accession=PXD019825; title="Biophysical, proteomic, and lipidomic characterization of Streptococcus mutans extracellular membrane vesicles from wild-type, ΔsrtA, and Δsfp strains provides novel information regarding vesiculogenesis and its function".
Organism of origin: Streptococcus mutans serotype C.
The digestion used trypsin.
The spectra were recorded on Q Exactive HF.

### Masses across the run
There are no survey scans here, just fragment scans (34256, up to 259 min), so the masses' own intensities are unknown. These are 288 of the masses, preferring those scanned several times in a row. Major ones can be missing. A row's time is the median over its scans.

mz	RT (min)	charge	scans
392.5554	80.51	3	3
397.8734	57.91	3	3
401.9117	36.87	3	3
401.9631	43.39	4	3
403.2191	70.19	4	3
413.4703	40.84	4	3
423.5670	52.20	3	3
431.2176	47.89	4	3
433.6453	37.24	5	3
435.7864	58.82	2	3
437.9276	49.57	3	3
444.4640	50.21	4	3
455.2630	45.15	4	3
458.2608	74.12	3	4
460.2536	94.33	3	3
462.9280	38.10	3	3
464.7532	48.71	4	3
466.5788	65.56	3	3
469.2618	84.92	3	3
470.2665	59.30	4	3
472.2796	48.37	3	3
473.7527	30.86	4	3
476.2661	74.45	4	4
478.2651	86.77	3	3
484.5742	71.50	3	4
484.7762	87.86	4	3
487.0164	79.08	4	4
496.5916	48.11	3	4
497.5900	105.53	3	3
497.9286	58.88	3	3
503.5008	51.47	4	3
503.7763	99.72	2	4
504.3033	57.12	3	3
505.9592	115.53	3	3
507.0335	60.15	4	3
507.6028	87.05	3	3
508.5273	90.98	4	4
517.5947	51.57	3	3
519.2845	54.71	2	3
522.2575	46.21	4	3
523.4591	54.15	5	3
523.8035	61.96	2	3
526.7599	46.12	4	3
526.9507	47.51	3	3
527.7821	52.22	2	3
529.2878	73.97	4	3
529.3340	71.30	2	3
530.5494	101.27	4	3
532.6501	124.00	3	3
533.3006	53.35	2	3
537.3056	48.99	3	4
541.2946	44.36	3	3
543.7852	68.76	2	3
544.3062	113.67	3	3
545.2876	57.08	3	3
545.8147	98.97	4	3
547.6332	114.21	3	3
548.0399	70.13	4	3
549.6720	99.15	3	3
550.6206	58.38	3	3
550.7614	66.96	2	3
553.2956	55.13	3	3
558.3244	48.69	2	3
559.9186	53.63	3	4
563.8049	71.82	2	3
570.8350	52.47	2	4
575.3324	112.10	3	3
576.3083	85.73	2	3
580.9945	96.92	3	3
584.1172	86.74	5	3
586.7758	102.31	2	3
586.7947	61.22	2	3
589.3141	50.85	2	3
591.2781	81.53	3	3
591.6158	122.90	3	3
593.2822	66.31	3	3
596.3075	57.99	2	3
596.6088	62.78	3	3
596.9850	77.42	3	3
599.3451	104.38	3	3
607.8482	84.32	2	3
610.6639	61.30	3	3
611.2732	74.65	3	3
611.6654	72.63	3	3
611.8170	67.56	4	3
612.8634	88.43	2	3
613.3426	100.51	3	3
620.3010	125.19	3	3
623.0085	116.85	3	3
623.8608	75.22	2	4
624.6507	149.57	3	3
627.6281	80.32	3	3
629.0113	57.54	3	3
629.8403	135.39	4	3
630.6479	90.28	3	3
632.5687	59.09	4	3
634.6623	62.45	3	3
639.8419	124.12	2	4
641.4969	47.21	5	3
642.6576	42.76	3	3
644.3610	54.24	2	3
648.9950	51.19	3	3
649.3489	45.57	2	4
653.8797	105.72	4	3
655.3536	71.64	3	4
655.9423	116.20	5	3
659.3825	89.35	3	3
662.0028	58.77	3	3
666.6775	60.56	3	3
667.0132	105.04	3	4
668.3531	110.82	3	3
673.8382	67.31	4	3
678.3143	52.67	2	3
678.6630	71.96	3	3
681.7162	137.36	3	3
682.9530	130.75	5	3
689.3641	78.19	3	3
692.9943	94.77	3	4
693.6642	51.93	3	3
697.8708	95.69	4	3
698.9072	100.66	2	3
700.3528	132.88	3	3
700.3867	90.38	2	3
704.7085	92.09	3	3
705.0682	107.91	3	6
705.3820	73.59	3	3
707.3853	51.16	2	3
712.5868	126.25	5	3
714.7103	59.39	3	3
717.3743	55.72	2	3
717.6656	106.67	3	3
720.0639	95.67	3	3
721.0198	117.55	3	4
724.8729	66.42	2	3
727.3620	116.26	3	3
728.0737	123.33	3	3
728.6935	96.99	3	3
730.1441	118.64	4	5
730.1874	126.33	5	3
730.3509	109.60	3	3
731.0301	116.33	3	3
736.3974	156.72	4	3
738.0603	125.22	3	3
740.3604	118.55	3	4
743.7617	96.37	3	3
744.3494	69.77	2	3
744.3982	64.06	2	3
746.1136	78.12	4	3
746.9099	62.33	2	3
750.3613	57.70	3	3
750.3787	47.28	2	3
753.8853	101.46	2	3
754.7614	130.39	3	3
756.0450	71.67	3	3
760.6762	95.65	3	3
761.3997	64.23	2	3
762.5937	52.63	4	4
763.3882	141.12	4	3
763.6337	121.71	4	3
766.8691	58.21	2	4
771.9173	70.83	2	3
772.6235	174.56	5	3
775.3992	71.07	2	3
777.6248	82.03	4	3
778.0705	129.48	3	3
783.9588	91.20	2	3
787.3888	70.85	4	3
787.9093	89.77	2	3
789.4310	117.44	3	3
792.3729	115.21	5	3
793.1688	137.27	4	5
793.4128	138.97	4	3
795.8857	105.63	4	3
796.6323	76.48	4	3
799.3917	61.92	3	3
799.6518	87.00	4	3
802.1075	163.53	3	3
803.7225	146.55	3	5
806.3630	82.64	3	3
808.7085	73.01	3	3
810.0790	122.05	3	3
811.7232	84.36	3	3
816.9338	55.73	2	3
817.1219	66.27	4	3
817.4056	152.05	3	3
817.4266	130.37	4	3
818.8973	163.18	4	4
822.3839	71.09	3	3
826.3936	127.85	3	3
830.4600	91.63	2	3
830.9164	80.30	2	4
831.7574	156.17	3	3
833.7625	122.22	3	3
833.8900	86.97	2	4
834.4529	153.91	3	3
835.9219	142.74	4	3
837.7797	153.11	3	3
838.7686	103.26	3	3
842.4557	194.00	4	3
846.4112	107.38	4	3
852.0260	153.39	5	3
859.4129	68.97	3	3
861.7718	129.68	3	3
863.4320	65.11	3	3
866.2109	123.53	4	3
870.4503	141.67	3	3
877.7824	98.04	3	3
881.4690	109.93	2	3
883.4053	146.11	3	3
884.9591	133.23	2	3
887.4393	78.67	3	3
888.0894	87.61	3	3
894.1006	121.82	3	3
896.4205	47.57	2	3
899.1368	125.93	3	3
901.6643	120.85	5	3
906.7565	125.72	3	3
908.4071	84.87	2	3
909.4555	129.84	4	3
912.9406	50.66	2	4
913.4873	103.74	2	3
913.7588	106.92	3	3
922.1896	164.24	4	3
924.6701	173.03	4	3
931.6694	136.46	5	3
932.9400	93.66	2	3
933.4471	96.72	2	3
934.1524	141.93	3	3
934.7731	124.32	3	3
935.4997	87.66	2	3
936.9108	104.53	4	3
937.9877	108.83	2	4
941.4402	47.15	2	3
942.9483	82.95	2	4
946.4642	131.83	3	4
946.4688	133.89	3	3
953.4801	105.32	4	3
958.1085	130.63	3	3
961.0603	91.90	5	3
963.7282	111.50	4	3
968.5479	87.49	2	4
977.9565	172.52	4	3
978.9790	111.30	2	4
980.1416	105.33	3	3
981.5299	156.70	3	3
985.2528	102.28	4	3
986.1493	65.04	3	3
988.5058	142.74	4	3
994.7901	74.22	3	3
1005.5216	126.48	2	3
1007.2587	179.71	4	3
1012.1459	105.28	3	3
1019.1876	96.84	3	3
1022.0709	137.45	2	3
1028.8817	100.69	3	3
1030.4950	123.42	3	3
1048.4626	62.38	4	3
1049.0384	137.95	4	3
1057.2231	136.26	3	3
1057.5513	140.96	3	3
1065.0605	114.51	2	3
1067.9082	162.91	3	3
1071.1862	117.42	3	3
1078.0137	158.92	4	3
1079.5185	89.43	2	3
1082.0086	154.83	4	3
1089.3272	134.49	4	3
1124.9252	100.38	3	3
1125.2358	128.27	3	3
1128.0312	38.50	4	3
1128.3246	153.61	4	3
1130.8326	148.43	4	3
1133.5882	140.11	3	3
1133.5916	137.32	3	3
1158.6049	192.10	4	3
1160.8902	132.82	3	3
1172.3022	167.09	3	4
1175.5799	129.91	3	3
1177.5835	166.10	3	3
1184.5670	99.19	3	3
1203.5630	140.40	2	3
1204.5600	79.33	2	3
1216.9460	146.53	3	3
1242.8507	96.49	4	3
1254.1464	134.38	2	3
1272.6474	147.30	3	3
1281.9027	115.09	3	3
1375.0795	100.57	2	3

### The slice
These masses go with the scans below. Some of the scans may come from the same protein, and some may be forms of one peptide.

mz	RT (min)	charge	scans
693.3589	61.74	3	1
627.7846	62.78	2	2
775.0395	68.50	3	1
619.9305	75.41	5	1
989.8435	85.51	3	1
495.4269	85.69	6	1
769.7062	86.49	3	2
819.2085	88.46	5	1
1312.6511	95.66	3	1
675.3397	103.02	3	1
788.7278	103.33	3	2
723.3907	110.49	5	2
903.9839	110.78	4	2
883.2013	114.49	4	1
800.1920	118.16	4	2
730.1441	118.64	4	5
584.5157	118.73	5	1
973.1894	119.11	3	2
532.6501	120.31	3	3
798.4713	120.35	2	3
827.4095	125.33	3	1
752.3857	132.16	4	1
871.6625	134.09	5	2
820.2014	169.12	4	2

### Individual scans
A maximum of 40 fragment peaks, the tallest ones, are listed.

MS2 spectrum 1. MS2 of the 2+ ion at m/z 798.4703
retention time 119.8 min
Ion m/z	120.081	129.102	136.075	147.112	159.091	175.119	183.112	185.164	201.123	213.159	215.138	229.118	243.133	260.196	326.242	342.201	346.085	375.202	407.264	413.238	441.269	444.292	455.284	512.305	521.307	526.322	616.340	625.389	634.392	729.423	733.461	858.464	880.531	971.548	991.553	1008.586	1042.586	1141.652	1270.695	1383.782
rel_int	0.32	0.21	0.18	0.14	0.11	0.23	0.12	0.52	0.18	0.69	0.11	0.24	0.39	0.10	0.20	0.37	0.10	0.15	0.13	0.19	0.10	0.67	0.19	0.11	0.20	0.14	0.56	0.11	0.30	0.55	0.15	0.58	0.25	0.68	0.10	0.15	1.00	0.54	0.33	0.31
Peptide matches:
1. IVLEVALELGDGLVR: 0.99
Source protein: ATP synthase subunit beta (atpD, P95789)
Labelled peaks: 175.119 (y1) | 185.164 (a2) | 213.159 (b2) | 215.138 (int. LE-28) | 243.133 (int. LE) | 326.242 (b3) | 342.201 (int. VLE) | 413.238 (int. LEVA) | 441.269 (int. VLEV) | 444.292 (y4) | 455.284 (b4) | 616.340 (y6) | 625.389 (b6) | 729.423 (y7) | 858.464 (y8) | 971.548 (y9) | 1042.586 (y10) | 1141.652 (y11) | 1270.695 (y12) | 1383.782 (y13)
Probably co-isolated: IDDDEQFVLNFLK [z=2] - 147.112 (y1) | 229.118 (b2) | 260.196 (y2) | 407.264 (y3) | 521.307 (y4) | 634.392 (y5) | 733.461 (y6) | 880.531 (y7) | 1008.586 (y8)

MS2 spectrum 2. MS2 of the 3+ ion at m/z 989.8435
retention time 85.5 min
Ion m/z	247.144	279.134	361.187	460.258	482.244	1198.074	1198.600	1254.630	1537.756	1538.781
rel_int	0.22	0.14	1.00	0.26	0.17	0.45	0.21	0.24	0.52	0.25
Peptide matches:
1. VFNVLGDTIDLDKPFAEDAERQPIHK: 0.60
Source protein: ATP synthase subunit beta (atpD, P95789), if the peptide is right
Labelled peaks: 247.144 (b2) | 361.187 (b3) | 460.258 (b4) | 1198.074 (y21^2) | 1254.630 (y22^2) | 1537.756 (y13)

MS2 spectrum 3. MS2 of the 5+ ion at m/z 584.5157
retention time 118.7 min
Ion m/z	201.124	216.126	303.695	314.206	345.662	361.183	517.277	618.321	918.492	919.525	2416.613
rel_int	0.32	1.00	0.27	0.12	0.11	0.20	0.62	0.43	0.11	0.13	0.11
Peptide matches:
1. TVLIQELIHNIAQEHGGISVFTGVGER as its M+1 isotope: 0.50
2. TVLIQELIHN[+0.9840]IAQEHGGISVFTGVGER: 0.05
Either deamidation, or the instrument picked a heavier isotope.
Source protein: ATP synthase subunit beta (atpD, P95789), if the peptide is right
Labelled peaks (first sequence): 201.124 (b2) | 314.206 (b3) | 361.183 (y3) | 517.277 (y5) | 618.321 (y6) | 918.492 (b17-18^2)

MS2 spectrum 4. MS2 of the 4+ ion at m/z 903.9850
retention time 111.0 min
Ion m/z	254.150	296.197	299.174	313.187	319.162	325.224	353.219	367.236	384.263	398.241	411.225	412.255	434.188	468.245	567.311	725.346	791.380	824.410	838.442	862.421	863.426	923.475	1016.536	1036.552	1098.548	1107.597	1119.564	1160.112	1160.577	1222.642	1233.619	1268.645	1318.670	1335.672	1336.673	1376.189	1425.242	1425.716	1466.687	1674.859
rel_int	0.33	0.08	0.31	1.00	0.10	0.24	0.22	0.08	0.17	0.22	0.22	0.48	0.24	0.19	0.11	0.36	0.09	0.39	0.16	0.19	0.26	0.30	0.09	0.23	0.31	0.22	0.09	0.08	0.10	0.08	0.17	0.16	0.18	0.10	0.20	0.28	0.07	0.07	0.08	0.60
Peptide matches:
1. IAQVVGPVVDVAFATDDKLPEINNALVVYKDGDK: 0.90
Source protein: ATP synthase subunit beta (atpD, P95789)
Labelled peaks: 254.150 (int. VGP) | 296.197 (int. PVV) | 313.187 (b3) | 319.162 (y3) | 353.219 (int. VVGP) | 398.241 (int. AQVV) | 411.225 (int. PVVD) | 412.255 (b4) | 434.188 (y4) | 725.346 (y6) | 824.410 (y7) | 923.475 (y8) | 1036.552 (y9) | 1107.597 (y10) | 1268.645 (y23^2) | 1318.670 (y12-17) | 1335.672 (y12) | 1425.242 (y26^2) | 1674.859 (y15)

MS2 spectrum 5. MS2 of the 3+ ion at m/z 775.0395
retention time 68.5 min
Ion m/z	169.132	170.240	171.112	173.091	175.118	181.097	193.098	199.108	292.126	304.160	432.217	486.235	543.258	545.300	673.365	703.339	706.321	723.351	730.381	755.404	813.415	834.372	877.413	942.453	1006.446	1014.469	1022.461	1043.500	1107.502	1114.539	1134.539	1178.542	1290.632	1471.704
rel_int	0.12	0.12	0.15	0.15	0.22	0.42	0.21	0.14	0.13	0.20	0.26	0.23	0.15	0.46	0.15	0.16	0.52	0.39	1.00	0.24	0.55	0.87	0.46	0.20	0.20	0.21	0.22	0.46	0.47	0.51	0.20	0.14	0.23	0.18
Peptide matches:
1. MPSAVGYQPTLATEM[+15.9949]GQLQER: 0.99
Source protein: ATP synthase subunit beta (atpD, P95789)
Labelled peaks: 171.112 (int. AV) | 173.091 (int. AT) | 175.118 (y1) | 181.097 (int. PT-18) | 199.108 (int. PT) | 292.126 (int. YQ) | 304.160 (y2) | 432.217 (y3) | 486.235 (b5) | 543.258 (b6) | 545.300 (y4) | 673.365 (y5) | 706.321 (b7) | 730.381 (y6) | 813.415 (y7-64) | 834.372 (b8) | 877.413 (y7) | 942.453 (y8-64) | 1006.446 (y8) | 1014.469 (b10-18) | 1043.500 (y9-64) | 1107.502 (y9) | 1114.539 (y10-64) | 1178.542 (y10) | 1471.704 (y13-18)

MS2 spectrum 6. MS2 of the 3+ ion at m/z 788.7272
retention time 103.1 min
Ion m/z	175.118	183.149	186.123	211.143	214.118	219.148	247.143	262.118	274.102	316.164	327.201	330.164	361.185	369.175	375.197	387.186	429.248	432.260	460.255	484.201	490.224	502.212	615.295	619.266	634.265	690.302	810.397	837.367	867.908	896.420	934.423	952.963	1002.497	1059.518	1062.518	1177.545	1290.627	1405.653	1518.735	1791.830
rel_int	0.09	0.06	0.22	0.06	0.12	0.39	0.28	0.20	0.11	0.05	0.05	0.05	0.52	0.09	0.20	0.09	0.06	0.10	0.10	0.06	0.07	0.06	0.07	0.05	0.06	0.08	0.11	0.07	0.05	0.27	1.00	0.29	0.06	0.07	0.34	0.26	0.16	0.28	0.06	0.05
Peptide matches:
1. VFNVLGDTIDLDKPFAEDAER: 0.99
Source protein: ATP synthase subunit beta (atpD, P95789)
Labelled peaks: 175.118 (y1) | 186.123 (int. NV-28) | 214.118 (int. NV) | 219.148 (a2) | 247.143 (b2) | 262.118 (int. FN) | 274.102 (int. GDT) | 316.164 (int. PFA) | 327.201 (int. NVL) | 330.164 (int. DTI) | 361.185 (b3) | 375.197 (y3) | 387.186 (int. LGDT) | 432.260 (a4) | 460.255 (b4) | 490.224 (y4) | 619.266 (y5) | 690.302 (y6) | 810.397 (y14^2) | 837.367 (y7) | 867.908 (y15^2) | 896.420 (y16^2) | 934.423 (y8) | 952.963 (y17^2) | 1002.497 (y18^2) | 1059.518 (y19^2) | 1062.518 (y9) | 1177.545 (y10) | 1290.627 (y11) | 1405.653 (y12) | 1518.735 (y13) | 1791.830 (y16)

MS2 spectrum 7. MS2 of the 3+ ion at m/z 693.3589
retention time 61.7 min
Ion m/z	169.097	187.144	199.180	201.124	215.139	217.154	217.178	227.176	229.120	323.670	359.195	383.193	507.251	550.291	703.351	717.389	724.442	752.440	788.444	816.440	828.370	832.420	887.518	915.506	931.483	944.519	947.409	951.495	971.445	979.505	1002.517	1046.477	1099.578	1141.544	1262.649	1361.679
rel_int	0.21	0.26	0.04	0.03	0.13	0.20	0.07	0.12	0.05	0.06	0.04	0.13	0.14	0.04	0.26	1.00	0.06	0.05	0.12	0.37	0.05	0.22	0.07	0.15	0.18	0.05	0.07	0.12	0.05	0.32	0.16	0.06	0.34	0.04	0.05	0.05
Peptide matches:
1. RLTQM[+15.9949]GIYPAVDPLASSSR: 0.99
Source protein: ATP synthase subunit beta (atpD, P95789)
Labelled peaks: 169.097 (int. PA) | 187.144 (int. LT-28) | 215.139 (int. LT) | 323.670 (b5^2) | 359.195 (y7^2) | 383.193 (int. PAVD) | 507.251 (y5) | 550.291 (y11^2) | 703.351 (b6) | 717.389 (y7) | 752.440 (b7-64) | 788.444 (a7) | 816.440 (b7) | 832.420 (y8) | 915.506 (b8-64) | 931.483 (y9) | 979.505 (b8) | 1002.517 (y10) | 1099.578 (y11) | 1262.649 (y12) | 1361.679 (b12)

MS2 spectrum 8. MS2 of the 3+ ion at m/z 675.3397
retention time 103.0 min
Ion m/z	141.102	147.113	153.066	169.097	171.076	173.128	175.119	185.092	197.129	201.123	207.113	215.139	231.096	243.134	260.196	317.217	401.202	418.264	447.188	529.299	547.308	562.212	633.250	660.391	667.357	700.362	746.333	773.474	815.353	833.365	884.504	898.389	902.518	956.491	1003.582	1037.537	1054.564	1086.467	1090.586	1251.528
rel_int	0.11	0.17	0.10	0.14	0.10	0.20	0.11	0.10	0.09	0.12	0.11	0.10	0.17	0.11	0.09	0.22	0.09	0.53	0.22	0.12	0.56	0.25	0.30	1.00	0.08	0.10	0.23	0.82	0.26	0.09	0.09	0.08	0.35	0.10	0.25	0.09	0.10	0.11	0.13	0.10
Peptide matches:
1. APSFDDLSTSTEILETGIK: 0.99
Source protein: ATP synthase subunit beta (atpD, P95789)
Labelled peaks: 141.102 (a2) | 147.113 (y1) | 169.097 (b2) | 185.092 (int. PS) | 201.123 (y4-17^2) | 215.139 (int. EI-28) | 231.096 (int. TE) | 243.134 (int. EI) | 260.196 (y2) | 317.217 (y3) | 401.202 (int. LETG) | 418.264 (y4) | 447.188 (int. PSFD) | 529.299 (y5-18) | 547.308 (y5) | 562.212 (int. PSFDD) | 633.250 (b6) | 660.391 (y6) | 746.333 (b7) | 773.474 (y7) | 815.353 (b8-18) | 833.365 (b8) | 884.504 (y8-18) | 902.518 (y8) | 1251.528 (b12)

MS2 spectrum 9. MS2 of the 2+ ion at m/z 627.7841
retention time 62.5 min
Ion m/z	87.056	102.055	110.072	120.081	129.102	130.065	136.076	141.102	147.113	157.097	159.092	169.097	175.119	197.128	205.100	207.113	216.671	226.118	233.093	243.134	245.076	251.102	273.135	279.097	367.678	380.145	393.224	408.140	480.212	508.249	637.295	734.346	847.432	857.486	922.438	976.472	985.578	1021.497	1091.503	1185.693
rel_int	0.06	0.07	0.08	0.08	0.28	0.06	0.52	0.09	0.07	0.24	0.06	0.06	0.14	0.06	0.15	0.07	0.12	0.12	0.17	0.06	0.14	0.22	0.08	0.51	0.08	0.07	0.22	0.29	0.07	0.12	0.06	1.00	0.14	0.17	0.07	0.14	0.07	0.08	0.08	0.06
Peptide matches:
1. YDELPEDAFR: 0.99
Source protein: ATP synthase subunit beta (atpD, P95789)
Labelled peaks: 102.055 (immonium E) | 120.081 (immonium F) | 136.076 (immonium Y) | 175.119 (y1) | 243.134 (int. EL) | 245.076 (int. DE) | 251.102 (a2) | 279.097 (b2) | 367.678 (y6^2) | 380.145 (a3) | 393.224 (y3) | 408.140 (b3) | 508.249 (y4) | 637.295 (y5) | 734.346 (y6) | 847.432 (y7) | 976.472 (y8) | 1091.503 (y9)

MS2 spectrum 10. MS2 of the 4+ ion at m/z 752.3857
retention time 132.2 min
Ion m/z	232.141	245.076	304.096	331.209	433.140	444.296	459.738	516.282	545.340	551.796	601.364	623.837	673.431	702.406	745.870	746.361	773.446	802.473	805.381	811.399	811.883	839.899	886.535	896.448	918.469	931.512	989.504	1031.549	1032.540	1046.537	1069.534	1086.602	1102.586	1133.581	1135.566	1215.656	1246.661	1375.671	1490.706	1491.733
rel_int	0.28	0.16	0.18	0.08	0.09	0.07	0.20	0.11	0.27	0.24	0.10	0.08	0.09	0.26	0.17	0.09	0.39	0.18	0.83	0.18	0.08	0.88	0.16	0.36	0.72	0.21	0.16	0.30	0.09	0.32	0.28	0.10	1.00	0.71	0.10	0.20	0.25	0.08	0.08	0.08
Peptide matches:
1. YRELQDIIAILGMDELSDEEKTLVGR: 0.90
Source protein: ATP synthase subunit beta (atpD, P95789)
Labelled peaks: 232.141 (y2) | 245.076 (int. DE) | 304.096 (int. GMD) | 331.209 (y3) | 433.140 (int. GMDE) | 444.296 (y4) | 459.738 (b7^2) | 516.282 (b8^2) | 545.340 (y5) | 551.796 (b9^2) | 623.837 (y11^2) | 673.431 (y6) | 745.870 (y13^2) | 802.473 (y7) | 805.381 (b6) | 811.399 (y14^2) | 839.899 (y15^2) | 896.448 (y16^2) | 918.469 (b7) | 931.512 (y8) | 1031.549 (b8) | 1046.537 (y9) | 1102.586 (b9) | 1133.581 (y10) | 1215.656 (b10) | 1246.661 (y11) | 1490.706 (y13)

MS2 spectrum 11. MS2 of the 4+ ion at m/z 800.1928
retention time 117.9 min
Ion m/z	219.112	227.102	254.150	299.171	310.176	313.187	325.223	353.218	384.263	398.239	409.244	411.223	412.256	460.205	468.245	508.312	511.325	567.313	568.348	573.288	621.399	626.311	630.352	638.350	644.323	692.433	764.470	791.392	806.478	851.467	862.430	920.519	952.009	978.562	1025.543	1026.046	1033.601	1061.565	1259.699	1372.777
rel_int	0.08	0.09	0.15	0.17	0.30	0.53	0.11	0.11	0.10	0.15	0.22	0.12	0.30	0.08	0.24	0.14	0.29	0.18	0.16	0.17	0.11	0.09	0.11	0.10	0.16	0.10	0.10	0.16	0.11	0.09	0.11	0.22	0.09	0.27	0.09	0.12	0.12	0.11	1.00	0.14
Relative to scan 4, this peptide measures about 415.17 Da lighter. Recurring here: that scan's b3 and b4. Shifted by that mass: scan 4's y6 to 310.176 (y2 here), y7 to 409.244 (y3 here), y8 to 508.312 (y4 here), y9 to 621.399 (y5 here), y10 to 692.433 (y6 here).
Peptide matches:
1. IAQVVGPVVDVAFATDDKLPEINNALVVYK: 0.99
Source protein: ATP synthase subunit beta (atpD, P95789)
Labelled peaks: 219.112 (int. AF) | 227.102 (int. PE) | 254.150 (int. VGP) | 299.171 (int. AQV) | 310.176 (y2) | 313.187 (b3) | 353.218 (int. VVGP) | 384.263 (a4) | 398.239 (int. AQVV) | 409.244 (y3) | 411.223 (int. PVVD) | 412.256 (b4) | 460.205 (int. TDDK) | 508.312 (y4) | 511.325 (b5) | 568.348 (b6) | 621.399 (y5) | 630.352 (y11^2) | 692.433 (y6) | 764.470 (b8) | 806.478 (y7) | 920.519 (y8) | 952.009 (y17^2) | 978.562 (b10) | 1025.543 (y18^2) | 1026.046 (y18^2+i) | 1033.601 (y9) | 1259.699 (y11) | 1372.777 (y12)

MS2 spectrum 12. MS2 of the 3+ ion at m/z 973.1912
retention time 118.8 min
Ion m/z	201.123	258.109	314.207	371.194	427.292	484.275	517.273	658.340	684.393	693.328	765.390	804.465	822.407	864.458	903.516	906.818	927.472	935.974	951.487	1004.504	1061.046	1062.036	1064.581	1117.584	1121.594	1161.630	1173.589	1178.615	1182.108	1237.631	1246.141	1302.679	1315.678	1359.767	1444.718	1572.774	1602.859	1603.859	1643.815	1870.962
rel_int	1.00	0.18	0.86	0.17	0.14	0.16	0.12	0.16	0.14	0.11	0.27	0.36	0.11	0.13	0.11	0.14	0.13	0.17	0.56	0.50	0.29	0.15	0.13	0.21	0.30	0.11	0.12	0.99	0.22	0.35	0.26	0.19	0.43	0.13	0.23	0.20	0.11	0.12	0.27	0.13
Peptide matches:
1. TVLIQELIHNIAQEHGGISVFTGVGER: 0.99
Source protein: ATP synthase subunit beta (atpD, P95789)
Labelled peaks: 201.123 (b2) | 258.109 (int. QE) | 314.207 (b3) | 371.194 (int. IQE) | 427.292 (b4) | 484.275 (int. LIQE) | 517.273 (y5) | 658.340 (y13^2) | 684.393 (b6) | 765.390 (y7) | 822.407 (y16^2) | 864.458 (y8) | 935.974 (y18^2) | 951.487 (y9) | 1004.504 (y19^2) | 1061.046 (y20^2) | 1064.581 (y10) | 1117.584 (y21^2) | 1121.594 (y11) | 1173.589 (y22-17^2) | 1178.615 (y12) | 1182.108 (y22^2) | 1237.631 (y23-17^2) | 1246.141 (y23^2) | 1302.679 (y24^2) | 1315.678 (y13) | 1444.718 (y14) | 1572.774 (y15) | 1643.815 (y16)

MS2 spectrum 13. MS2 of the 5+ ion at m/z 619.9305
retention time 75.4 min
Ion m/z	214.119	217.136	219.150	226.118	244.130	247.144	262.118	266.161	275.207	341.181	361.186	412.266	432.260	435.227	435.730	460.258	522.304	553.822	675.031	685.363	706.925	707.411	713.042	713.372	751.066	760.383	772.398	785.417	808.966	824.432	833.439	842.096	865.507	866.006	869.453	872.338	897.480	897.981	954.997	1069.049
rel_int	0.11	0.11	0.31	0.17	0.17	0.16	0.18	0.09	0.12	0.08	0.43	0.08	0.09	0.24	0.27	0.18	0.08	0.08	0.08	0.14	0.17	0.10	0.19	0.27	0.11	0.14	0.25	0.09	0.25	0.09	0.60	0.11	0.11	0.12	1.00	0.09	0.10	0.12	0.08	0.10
Against scan 6, this peptide measures about 731.46 Da heavier. Recurring here: scan 6's b2, b3 and b4.
Peptide matches:
1. VFNVLGDTIDLDKPFAEDAERQPIHKK: 0.90
Source protein: ATP synthase subunit beta (atpD, P95789)
Labelled peaks: 219.150 (a2) | 247.144 (b2) | 275.207 (y2) | 341.181 (int. DKP) | 361.186 (b3) | 412.266 (y3) | 432.260 (a4) | 460.258 (b4) | 553.822 (y9^2) | 713.042 (y18^3) | 713.372 (y18^3+i) | 824.432 (y14-18^2) | 833.439 (y14^2) | 897.480 (y15^2) | 897.981 (y15^2+i) | 954.997 (y16^2) | 1069.049 (y18^2)
Probably co-isolated: TDDNAETAAVPSYSFIR [z=3] - 522.304 (y4) | 685.363 (y5) | 772.398 (y6) | 869.453 (y7)

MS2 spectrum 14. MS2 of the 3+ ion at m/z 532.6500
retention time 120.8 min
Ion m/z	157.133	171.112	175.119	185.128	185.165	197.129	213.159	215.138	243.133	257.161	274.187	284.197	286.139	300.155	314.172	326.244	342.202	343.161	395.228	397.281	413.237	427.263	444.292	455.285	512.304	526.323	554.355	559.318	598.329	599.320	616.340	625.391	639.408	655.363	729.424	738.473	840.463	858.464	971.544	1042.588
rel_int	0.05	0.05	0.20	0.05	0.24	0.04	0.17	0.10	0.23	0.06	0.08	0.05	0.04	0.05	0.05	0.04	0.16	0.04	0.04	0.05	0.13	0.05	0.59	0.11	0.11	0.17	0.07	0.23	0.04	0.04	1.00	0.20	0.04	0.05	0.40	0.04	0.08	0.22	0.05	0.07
The same neutral mass as scan 1, at another charge. The peaks in common include that scan's b6, y1, y4, y6, y7, y8, y9 and y10.
Peptide matches:
1. IVLEVALELGDGLVR: 0.99
Source protein: ATP synthase subunit beta (atpD, P95789)
Labelled peaks: 157.133 (int. AL-28) | 171.112 (int. VA) | 175.119 (y1) | 185.128 (int. AL) | 185.165 (a2) | 213.159 (b2) | 215.138 (int. LE-28) | 243.133 (int. LE) | 257.161 (y2-17) | 274.187 (y2) | 284.197 (int. VAL) | 286.139 (int. LGD) | 300.155 (int. EVA) | 314.172 (int. ALE) | 326.244 (b3) | 342.202 (int. VLE) | 343.161 (int. LGDG) | 413.237 (int. LEVA) | 427.263 (y4-17) | 444.292 (y4) | 455.285 (b4) | 554.355 (b5) | 559.318 (y5) | 598.329 (y6-18) | 616.340 (y6) | 625.391 (b6) | 729.424 (y7) | 738.473 (b7) | 840.463 (y8-18) | 858.464 (y8) | 971.544 (y9) | 1042.588 (y10)

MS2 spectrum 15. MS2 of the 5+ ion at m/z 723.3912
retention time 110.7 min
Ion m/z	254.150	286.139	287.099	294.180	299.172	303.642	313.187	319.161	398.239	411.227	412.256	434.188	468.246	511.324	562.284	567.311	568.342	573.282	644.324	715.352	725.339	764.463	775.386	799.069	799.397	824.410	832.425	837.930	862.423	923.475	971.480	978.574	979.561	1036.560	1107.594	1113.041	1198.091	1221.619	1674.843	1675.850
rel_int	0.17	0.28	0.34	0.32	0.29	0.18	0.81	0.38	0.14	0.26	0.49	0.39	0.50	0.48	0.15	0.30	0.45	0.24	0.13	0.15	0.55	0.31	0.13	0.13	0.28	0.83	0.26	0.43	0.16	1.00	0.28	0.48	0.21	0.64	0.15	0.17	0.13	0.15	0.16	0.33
The same neutral mass as scan 4, at another charge and at about the same time. Shared peaks include scan 4's y3, y4, y6, y7, y8, y9, y10 and y15.
Peptide matches:
1. IAQVVGPVVDVAFATDDKLPEINNALVVYKDGDK: 0.90
Source protein: ATP synthase subunit beta (atpD, P95789)
Labelled peaks: 254.150 (int. VGP) | 286.139 (int. DVA) | 299.172 (int. AQV) | 313.187 (b3) | 319.161 (y3) | 398.239 (int. AQVV) | 412.256 (b4) | 434.188 (y4) | 511.324 (b5) | 562.284 (y5) | 568.342 (b6) | 725.339 (y6) | 764.463 (b8) | 824.410 (y7) | 837.930 (y15^2) | 923.475 (y8) | 978.574 (b10) | 1036.560 (y9) | 1107.594 (y10) | 1221.619 (y11) | 1674.843 (y15)

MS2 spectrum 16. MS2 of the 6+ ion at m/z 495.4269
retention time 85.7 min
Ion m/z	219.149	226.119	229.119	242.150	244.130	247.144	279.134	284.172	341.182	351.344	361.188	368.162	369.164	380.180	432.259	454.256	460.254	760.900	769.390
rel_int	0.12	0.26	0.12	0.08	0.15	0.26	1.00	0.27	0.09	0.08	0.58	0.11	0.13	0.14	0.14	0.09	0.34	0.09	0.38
Against scan 13, the neutral mass is about 128.10 Da lighter. Shared peaks include that scan's b2, b3 and b4. Moved by the same mass, divided by the ion's charge: that scan's y3 to 284.172 (y2 here), y14^2 to 769.390 (y13^2 here).
Peptide matches:
1. VFNVLGDTIDLDKPFAEDAERQPIHK: 0.60
Source protein: ATP synthase subunit beta (atpD, P95789), if the peptide is right
Labelled peaks: 219.149 (a2) | 226.119 (int. QP) | 229.119 (int. ID) | 244.130 (int. DK) | 247.144 (b2) | 284.172 (y2) | 341.182 (int. DKP) | 361.188 (b3) | 432.259 (a4) | 454.256 (y7^2) | 460.254 (b4) | 769.390 (y13^2)

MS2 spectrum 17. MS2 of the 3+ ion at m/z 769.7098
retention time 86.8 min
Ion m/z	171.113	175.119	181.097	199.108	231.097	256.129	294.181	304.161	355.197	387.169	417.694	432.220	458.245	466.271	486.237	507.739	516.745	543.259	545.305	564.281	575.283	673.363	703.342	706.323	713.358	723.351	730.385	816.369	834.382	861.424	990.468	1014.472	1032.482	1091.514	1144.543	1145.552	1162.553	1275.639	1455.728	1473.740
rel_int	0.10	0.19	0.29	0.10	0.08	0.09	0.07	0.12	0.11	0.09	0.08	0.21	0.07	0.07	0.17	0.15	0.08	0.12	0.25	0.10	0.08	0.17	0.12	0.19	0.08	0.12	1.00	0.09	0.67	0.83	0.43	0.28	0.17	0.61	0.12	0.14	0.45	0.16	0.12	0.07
Against scan 5, the neutral mass is about 15.99 Da lighter. Recurring here: scan 5's b7, b8, y1, y2, y3, y4, y5 and y6. Moved by the same mass: scan 5's y7 to 861.424, y8 to 990.468, y9 to 1091.514, y10 to 1162.553.
Peptide matches:
1. MPSAVGYQPTLATEMGQLQER: 0.95
Source protein: ATP synthase subunit beta (atpD, P95789)
Labelled peaks: 171.113 (int. AV) | 175.119 (y1) | 181.097 (int. PT-18) | 199.108 (int. PT) | 231.097 (int. TE) | 256.129 (int. PSA) | 304.161 (y2) | 355.197 (int. PSAV) | 387.169 (b4) | 432.220 (y3) | 458.245 (a5) | 486.237 (b5) | 543.259 (b6) | 545.305 (y4) | 575.283 (int. PSAVGY) | 673.363 (y5) | 706.323 (b7) | 713.358 (y6-17) | 730.385 (y6) | 816.369 (b8-18) | 834.382 (b8) | 861.424 (y7) | 990.468 (y8) | 1014.472 (b10-18) | 1032.482 (b10) | 1091.514 (y9) | 1144.543 (y10-18) | 1145.552 (y10-18+i) | 1162.553 (y10) | 1275.639 (y11) | 1455.728 (y13-18) | 1473.740 (y13)

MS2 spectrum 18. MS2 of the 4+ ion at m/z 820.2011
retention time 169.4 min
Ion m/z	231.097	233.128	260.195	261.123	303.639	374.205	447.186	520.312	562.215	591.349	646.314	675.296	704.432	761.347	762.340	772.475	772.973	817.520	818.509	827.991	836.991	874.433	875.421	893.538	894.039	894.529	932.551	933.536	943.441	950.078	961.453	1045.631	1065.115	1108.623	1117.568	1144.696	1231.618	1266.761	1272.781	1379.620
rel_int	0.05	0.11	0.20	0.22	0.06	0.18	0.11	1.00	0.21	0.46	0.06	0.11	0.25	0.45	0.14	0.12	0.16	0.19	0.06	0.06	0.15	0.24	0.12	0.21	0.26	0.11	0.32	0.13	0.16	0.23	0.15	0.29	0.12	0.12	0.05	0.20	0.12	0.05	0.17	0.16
Peptide matches:
1. KAPSFDDLSTSTEILETGIKVIDLLAPYLK: 0.99
Source protein: ATP synthase subunit beta (atpD, P95789)
Labelled peaks: 231.097 (int. TE) | 233.128 (int. PY-28) | 260.195 (y2) | 261.123 (int. PY) | 374.205 (int. PYL) | 447.186 (int. PSFD) | 520.312 (y4) | 562.215 (int. PSFDD) | 591.349 (y5) | 646.314 (b6) | 675.296 (int. PSFDDL) | 704.432 (y6) | 761.347 (b7) | 772.475 (y14^2) | 772.973 (y14^2+i) | 817.520 (y7) | 827.991 (y15-18^2) | 836.991 (y15^2) | 874.433 (b8) | 893.538 (y16^2) | 894.039 (y16^2+i) | 932.551 (y8) | 943.441 (b9-18) | 950.078 (y17^2) | 961.453 (b9) | 1045.631 (y9) | 1065.115 (y19^2) | 1108.623 (y20^2) | 1144.696 (y10) | 1272.781 (y11) | 1379.620 (b13)

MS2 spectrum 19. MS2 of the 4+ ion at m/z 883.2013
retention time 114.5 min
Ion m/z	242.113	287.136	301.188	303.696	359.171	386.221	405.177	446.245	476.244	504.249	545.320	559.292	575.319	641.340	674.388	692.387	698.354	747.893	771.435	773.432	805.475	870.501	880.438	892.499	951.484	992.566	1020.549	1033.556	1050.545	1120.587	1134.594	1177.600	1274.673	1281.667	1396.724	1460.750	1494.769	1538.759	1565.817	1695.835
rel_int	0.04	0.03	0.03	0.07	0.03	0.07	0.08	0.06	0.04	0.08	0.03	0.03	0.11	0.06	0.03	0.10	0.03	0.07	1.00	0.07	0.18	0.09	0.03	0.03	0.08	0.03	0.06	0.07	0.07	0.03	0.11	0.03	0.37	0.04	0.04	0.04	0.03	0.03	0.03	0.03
Peptide matches:
1. RIQFFLSQNFNVAEQFTGQPGSYVPVAETVR: 0.99
Source protein: ATP synthase subunit beta (atpD, P95789)
Labelled peaks: 242.113 (int. PGS) | 287.136 (int. TGQ) | 386.221 (y7^2) | 405.177 (int. EQF) | 545.320 (b4) | 559.292 (b9-17^2) | 575.319 (y5) | 641.340 (b10^2) | 674.388 (y6) | 692.387 (b5) | 698.354 (b11^2) | 747.893 (b12^2) | 771.435 (y7) | 805.475 (b6) | 870.501 (y8) | 892.499 (b7) | 992.566 (a8) | 1020.549 (b8) | 1033.556 (y9) | 1120.587 (y10) | 1134.594 (b9) | 1177.600 (y11) | 1274.673 (y12) | 1281.667 (b10) | 1494.769 (b12) | 1565.817 (b13)

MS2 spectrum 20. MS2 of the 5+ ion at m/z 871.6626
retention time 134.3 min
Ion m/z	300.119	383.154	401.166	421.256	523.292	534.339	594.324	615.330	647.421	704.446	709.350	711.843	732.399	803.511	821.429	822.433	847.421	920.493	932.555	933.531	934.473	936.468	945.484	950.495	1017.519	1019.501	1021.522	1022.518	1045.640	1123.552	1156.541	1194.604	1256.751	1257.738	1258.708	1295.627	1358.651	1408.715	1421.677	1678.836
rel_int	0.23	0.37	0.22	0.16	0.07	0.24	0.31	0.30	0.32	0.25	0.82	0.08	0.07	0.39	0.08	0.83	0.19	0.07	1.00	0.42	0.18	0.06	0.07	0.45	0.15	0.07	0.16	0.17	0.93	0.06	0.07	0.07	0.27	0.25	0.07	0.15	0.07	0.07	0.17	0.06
Peptide matches: no confident match

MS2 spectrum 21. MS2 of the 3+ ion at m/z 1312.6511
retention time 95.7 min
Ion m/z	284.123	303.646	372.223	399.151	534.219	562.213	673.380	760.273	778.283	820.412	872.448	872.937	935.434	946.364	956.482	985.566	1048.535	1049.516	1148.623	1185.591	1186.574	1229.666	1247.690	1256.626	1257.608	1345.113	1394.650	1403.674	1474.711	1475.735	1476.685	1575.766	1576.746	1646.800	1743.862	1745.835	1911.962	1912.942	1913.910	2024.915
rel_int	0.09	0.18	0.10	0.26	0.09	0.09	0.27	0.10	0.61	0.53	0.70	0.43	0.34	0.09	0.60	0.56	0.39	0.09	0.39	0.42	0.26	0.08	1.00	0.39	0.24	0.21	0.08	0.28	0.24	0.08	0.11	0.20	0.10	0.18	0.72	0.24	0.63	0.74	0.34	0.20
Peptide matches:
1. KGSVTSIQAIYVPADDYTDPAPATAFAHLDSTTNLER: 0.90
Source protein: ATP synthase subunit beta (atpD, P95789)
Labelled peaks: 284.123 (int. PAD) | 372.223 (b4) | 399.151 (int. PADD) | 562.213 (int. PADDY) | 673.380 (b7) | 820.412 (y7) | 872.448 (y16^2) | 935.434 (y8) | 956.482 (y18^2) | 985.566 (b10) | 1048.535 (y9) | 1148.623 (b11) | 1185.591 (y10) | 1229.666 (b12-18) | 1247.690 (b12) | 1256.626 (y11) | 1345.113 (y25^2) | 1394.650 (y26^2) | 1403.674 (y12) | 1474.711 (y13) | 1575.766 (y14) | 1646.800 (y15) | 1743.862 (y16) | 1911.962 (y18)

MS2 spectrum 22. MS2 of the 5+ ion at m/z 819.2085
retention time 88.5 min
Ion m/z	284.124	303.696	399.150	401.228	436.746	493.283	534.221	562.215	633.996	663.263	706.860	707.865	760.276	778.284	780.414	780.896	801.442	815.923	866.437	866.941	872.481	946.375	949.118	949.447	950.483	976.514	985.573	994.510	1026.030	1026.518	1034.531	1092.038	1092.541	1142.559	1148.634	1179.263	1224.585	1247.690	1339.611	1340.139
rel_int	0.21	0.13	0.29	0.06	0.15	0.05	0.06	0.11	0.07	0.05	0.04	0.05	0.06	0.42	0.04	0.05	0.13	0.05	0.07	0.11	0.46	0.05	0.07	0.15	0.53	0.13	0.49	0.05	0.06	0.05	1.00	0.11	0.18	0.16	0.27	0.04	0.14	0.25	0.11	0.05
Compared with scan 21, this peptide measures about 156.07 Da heavier. The peaks in common include scan 21's b10, b11 and b12. Shifted by that mass, divided by the ion's charge: scan 21's y16^2 to 950.483 (y17^2 here), y18^2 to 1034.531 (y19^2 here).
Peptide matches:
1. KGSVTSIQAIYVPADDYTDPAPATAFAHLDSTTNLERR: 0.90
Source protein: ATP synthase subunit beta (atpD, P95789)
Labelled peaks: 284.124 (int. PAD) | 399.150 (int. PADD) | 401.228 (b8^2) | 436.746 (b9^2) | 493.283 (b10^2) | 562.215 (int. PADDY) | 633.996 (y17^3) | 663.263 (int. PADDYT) | 706.860 (y12^2) | 780.414 (y13^2) | 801.442 (b8) | 815.923 (y14^2) | 866.437 (y15^2) | 866.941 (y15^2+i) | 872.481 (b9) | 949.118 (y26^3) | 949.447 (y26^3+i) | 950.483 (y17^2) | 976.514 (y8) | 985.573 (b10) | 1026.030 (y19-17^2) | 1034.531 (y19^2) | 1092.038 (y20^2) | 1092.541 (y20^2+i) | 1142.559 (y21^2) | 1148.634 (b11) | 1247.690 (b12)

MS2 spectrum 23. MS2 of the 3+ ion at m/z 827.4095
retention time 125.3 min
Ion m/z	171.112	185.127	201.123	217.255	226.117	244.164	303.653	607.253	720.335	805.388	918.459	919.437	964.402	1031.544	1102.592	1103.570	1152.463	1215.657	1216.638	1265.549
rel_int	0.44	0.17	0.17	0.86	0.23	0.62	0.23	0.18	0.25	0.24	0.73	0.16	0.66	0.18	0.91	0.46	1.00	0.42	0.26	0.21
Against scan 10, this peptide measures about 526.31 Da lighter. Recurring here: that scan's b7, b8, b9 and b10. Moved by the same mass: scan 10's y13 to 964.402 (y8 here).
Peptide matches:
1. YRELQDIIAILGMDELSDEEK: 0.90
Source protein: ATP synthase subunit beta (atpD, P95789)
Labelled peaks: 171.112 (int. LG) | 185.127 (int. IA) | 201.123 (int. LS) | 607.253 (y5) | 720.335 (y6) | 918.459 (b7) | 964.402 (y8) | 1031.544 (b8) | 1102.592 (b9) | 1152.463 (y10) | 1215.657 (b10) | 1265.549 (y11)

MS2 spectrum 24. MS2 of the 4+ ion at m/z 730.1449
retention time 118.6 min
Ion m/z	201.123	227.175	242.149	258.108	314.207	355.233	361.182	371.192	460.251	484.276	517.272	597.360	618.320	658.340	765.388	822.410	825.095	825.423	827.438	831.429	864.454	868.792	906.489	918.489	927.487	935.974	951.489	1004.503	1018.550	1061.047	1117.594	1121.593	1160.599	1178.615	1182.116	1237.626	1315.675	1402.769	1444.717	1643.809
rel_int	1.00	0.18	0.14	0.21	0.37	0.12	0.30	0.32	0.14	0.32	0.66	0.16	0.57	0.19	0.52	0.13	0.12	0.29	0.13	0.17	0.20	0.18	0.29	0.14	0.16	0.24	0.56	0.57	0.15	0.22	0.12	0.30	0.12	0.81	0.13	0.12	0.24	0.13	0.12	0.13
Same neutral mass as scan 12, at another charge and at about the same time. Recurring here: scan 12's y14, y16, y16^2, y18^2, y19^2, y20^2, y21^2 and y22^2.
Peptide matches:
1. TVLIQELIHNIAQEHGGISVFTGVGER: 0.99
Source protein: ATP synthase subunit beta (atpD, P95789)
Labelled peaks: 201.123 (b2) | 227.175 (int. LI) | 242.149 (int. IQ) | 258.108 (int. QE) | 314.207 (b3) | 355.233 (int. LIQ) | 361.182 (y3) | 371.192 (int. IQE) | 460.251 (y4) | 484.276 (int. LIQE) | 517.272 (y5) | 618.320 (y6) | 658.340 (y13^2) | 765.388 (y7) | 822.410 (y16^2) | 864.454 (y8) | 868.792 (y24^3) | 906.489 (y25^3) | 918.489 (b17-18^2) | 935.974 (y18^2) | 951.489 (y9) | 1004.503 (y19^2) | 1018.550 (b19-18^2) | 1061.047 (y20^2) | 1117.594 (y21^2) | 1121.593 (y11) | 1160.599 (y12-18) | 1178.615 (y12) | 1182.116 (y22^2) | 1237.626 (y23-17^2) | 1315.675 (y13) | 1444.717 (y14) | 1643.809 (y16)

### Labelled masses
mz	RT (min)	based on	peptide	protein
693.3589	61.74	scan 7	RLTQM[+15.9949]GIYPAVDPLASSSR	atpD
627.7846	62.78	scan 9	YDELPEDAFR	atpD
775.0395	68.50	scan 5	MPSAVGYQPTLATEM[+15.9949]GQLQER	atpD
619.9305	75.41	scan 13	VFNVLGDTIDLDKPFAEDAERQPIHKK	atpD
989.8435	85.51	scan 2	VFNVLGDTIDLDKPFAEDAERQPIHK (uncertain)	atpD, if the peptide is right
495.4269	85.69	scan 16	VFNVLGDTIDLDKPFAEDAERQPIHK (uncertain)	atpD, if the peptide is right
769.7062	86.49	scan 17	MPSAVGYQPTLATEMGQLQER	atpD
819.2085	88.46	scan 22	KGSVTSIQAIYVPADDYTDPAPATAFAHLDSTTNLERR	atpD
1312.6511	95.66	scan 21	KGSVTSIQAIYVPADDYTDPAPATAFAHLDSTTNLER	atpD
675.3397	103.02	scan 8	APSFDDLSTSTEILETGIK	atpD
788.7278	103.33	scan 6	VFNVLGDTIDLDKPFAEDAER	atpD
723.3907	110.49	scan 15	IAQVVGPVVDVAFATDDKLPEINNALVVYKDGDK	atpD
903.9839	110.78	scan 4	IAQVVGPVVDVAFATDDKLPEINNALVVYKDGDK	atpD
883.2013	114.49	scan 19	RIQFFLSQNFNVAEQFTGQPGSYVPVAETVR	atpD
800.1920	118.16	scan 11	IAQVVGPVVDVAFATDDKLPEINNALVVYK	atpD
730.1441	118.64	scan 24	TVLIQELIHNIAQEHGGISVFTGVGER	atpD
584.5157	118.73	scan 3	TVLIQELIHNIAQEHGGISVFTGVGER as its M+1 isotope (uncertain)	atpD, if the peptide is right
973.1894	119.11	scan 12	TVLIQELIHNIAQEHGGISVFTGVGER	atpD
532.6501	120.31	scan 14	IVLEVALELGDGLVR	atpD
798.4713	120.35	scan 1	IVLEVALELGDGLVR	atpD
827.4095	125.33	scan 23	YRELQDIIAILGMDELSDEEK	atpD
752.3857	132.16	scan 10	YRELQDIIAILGMDELSDEEKTLVGR	atpD
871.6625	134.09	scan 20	unlabelled	-
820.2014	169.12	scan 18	KAPSFDDLSTSTEILETGIKVIDLLAPYLK	atpD

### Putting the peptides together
- Scans 1, 4, 5, 6, 7, 8, 9, 10, 11, 12, 13, 14, 15, 17, 18, 19, 21, 22, 23 and 24: 16 peptides of ATP synthase subunit beta (atpD, P95789). These scans cover residues 6-39, 43-57, 92-147, 162-188, 268-288, 294-349, 374-399, 402-432 and 442-451 of its 468 residues. Scans 2, 3 and 16 may belong here too.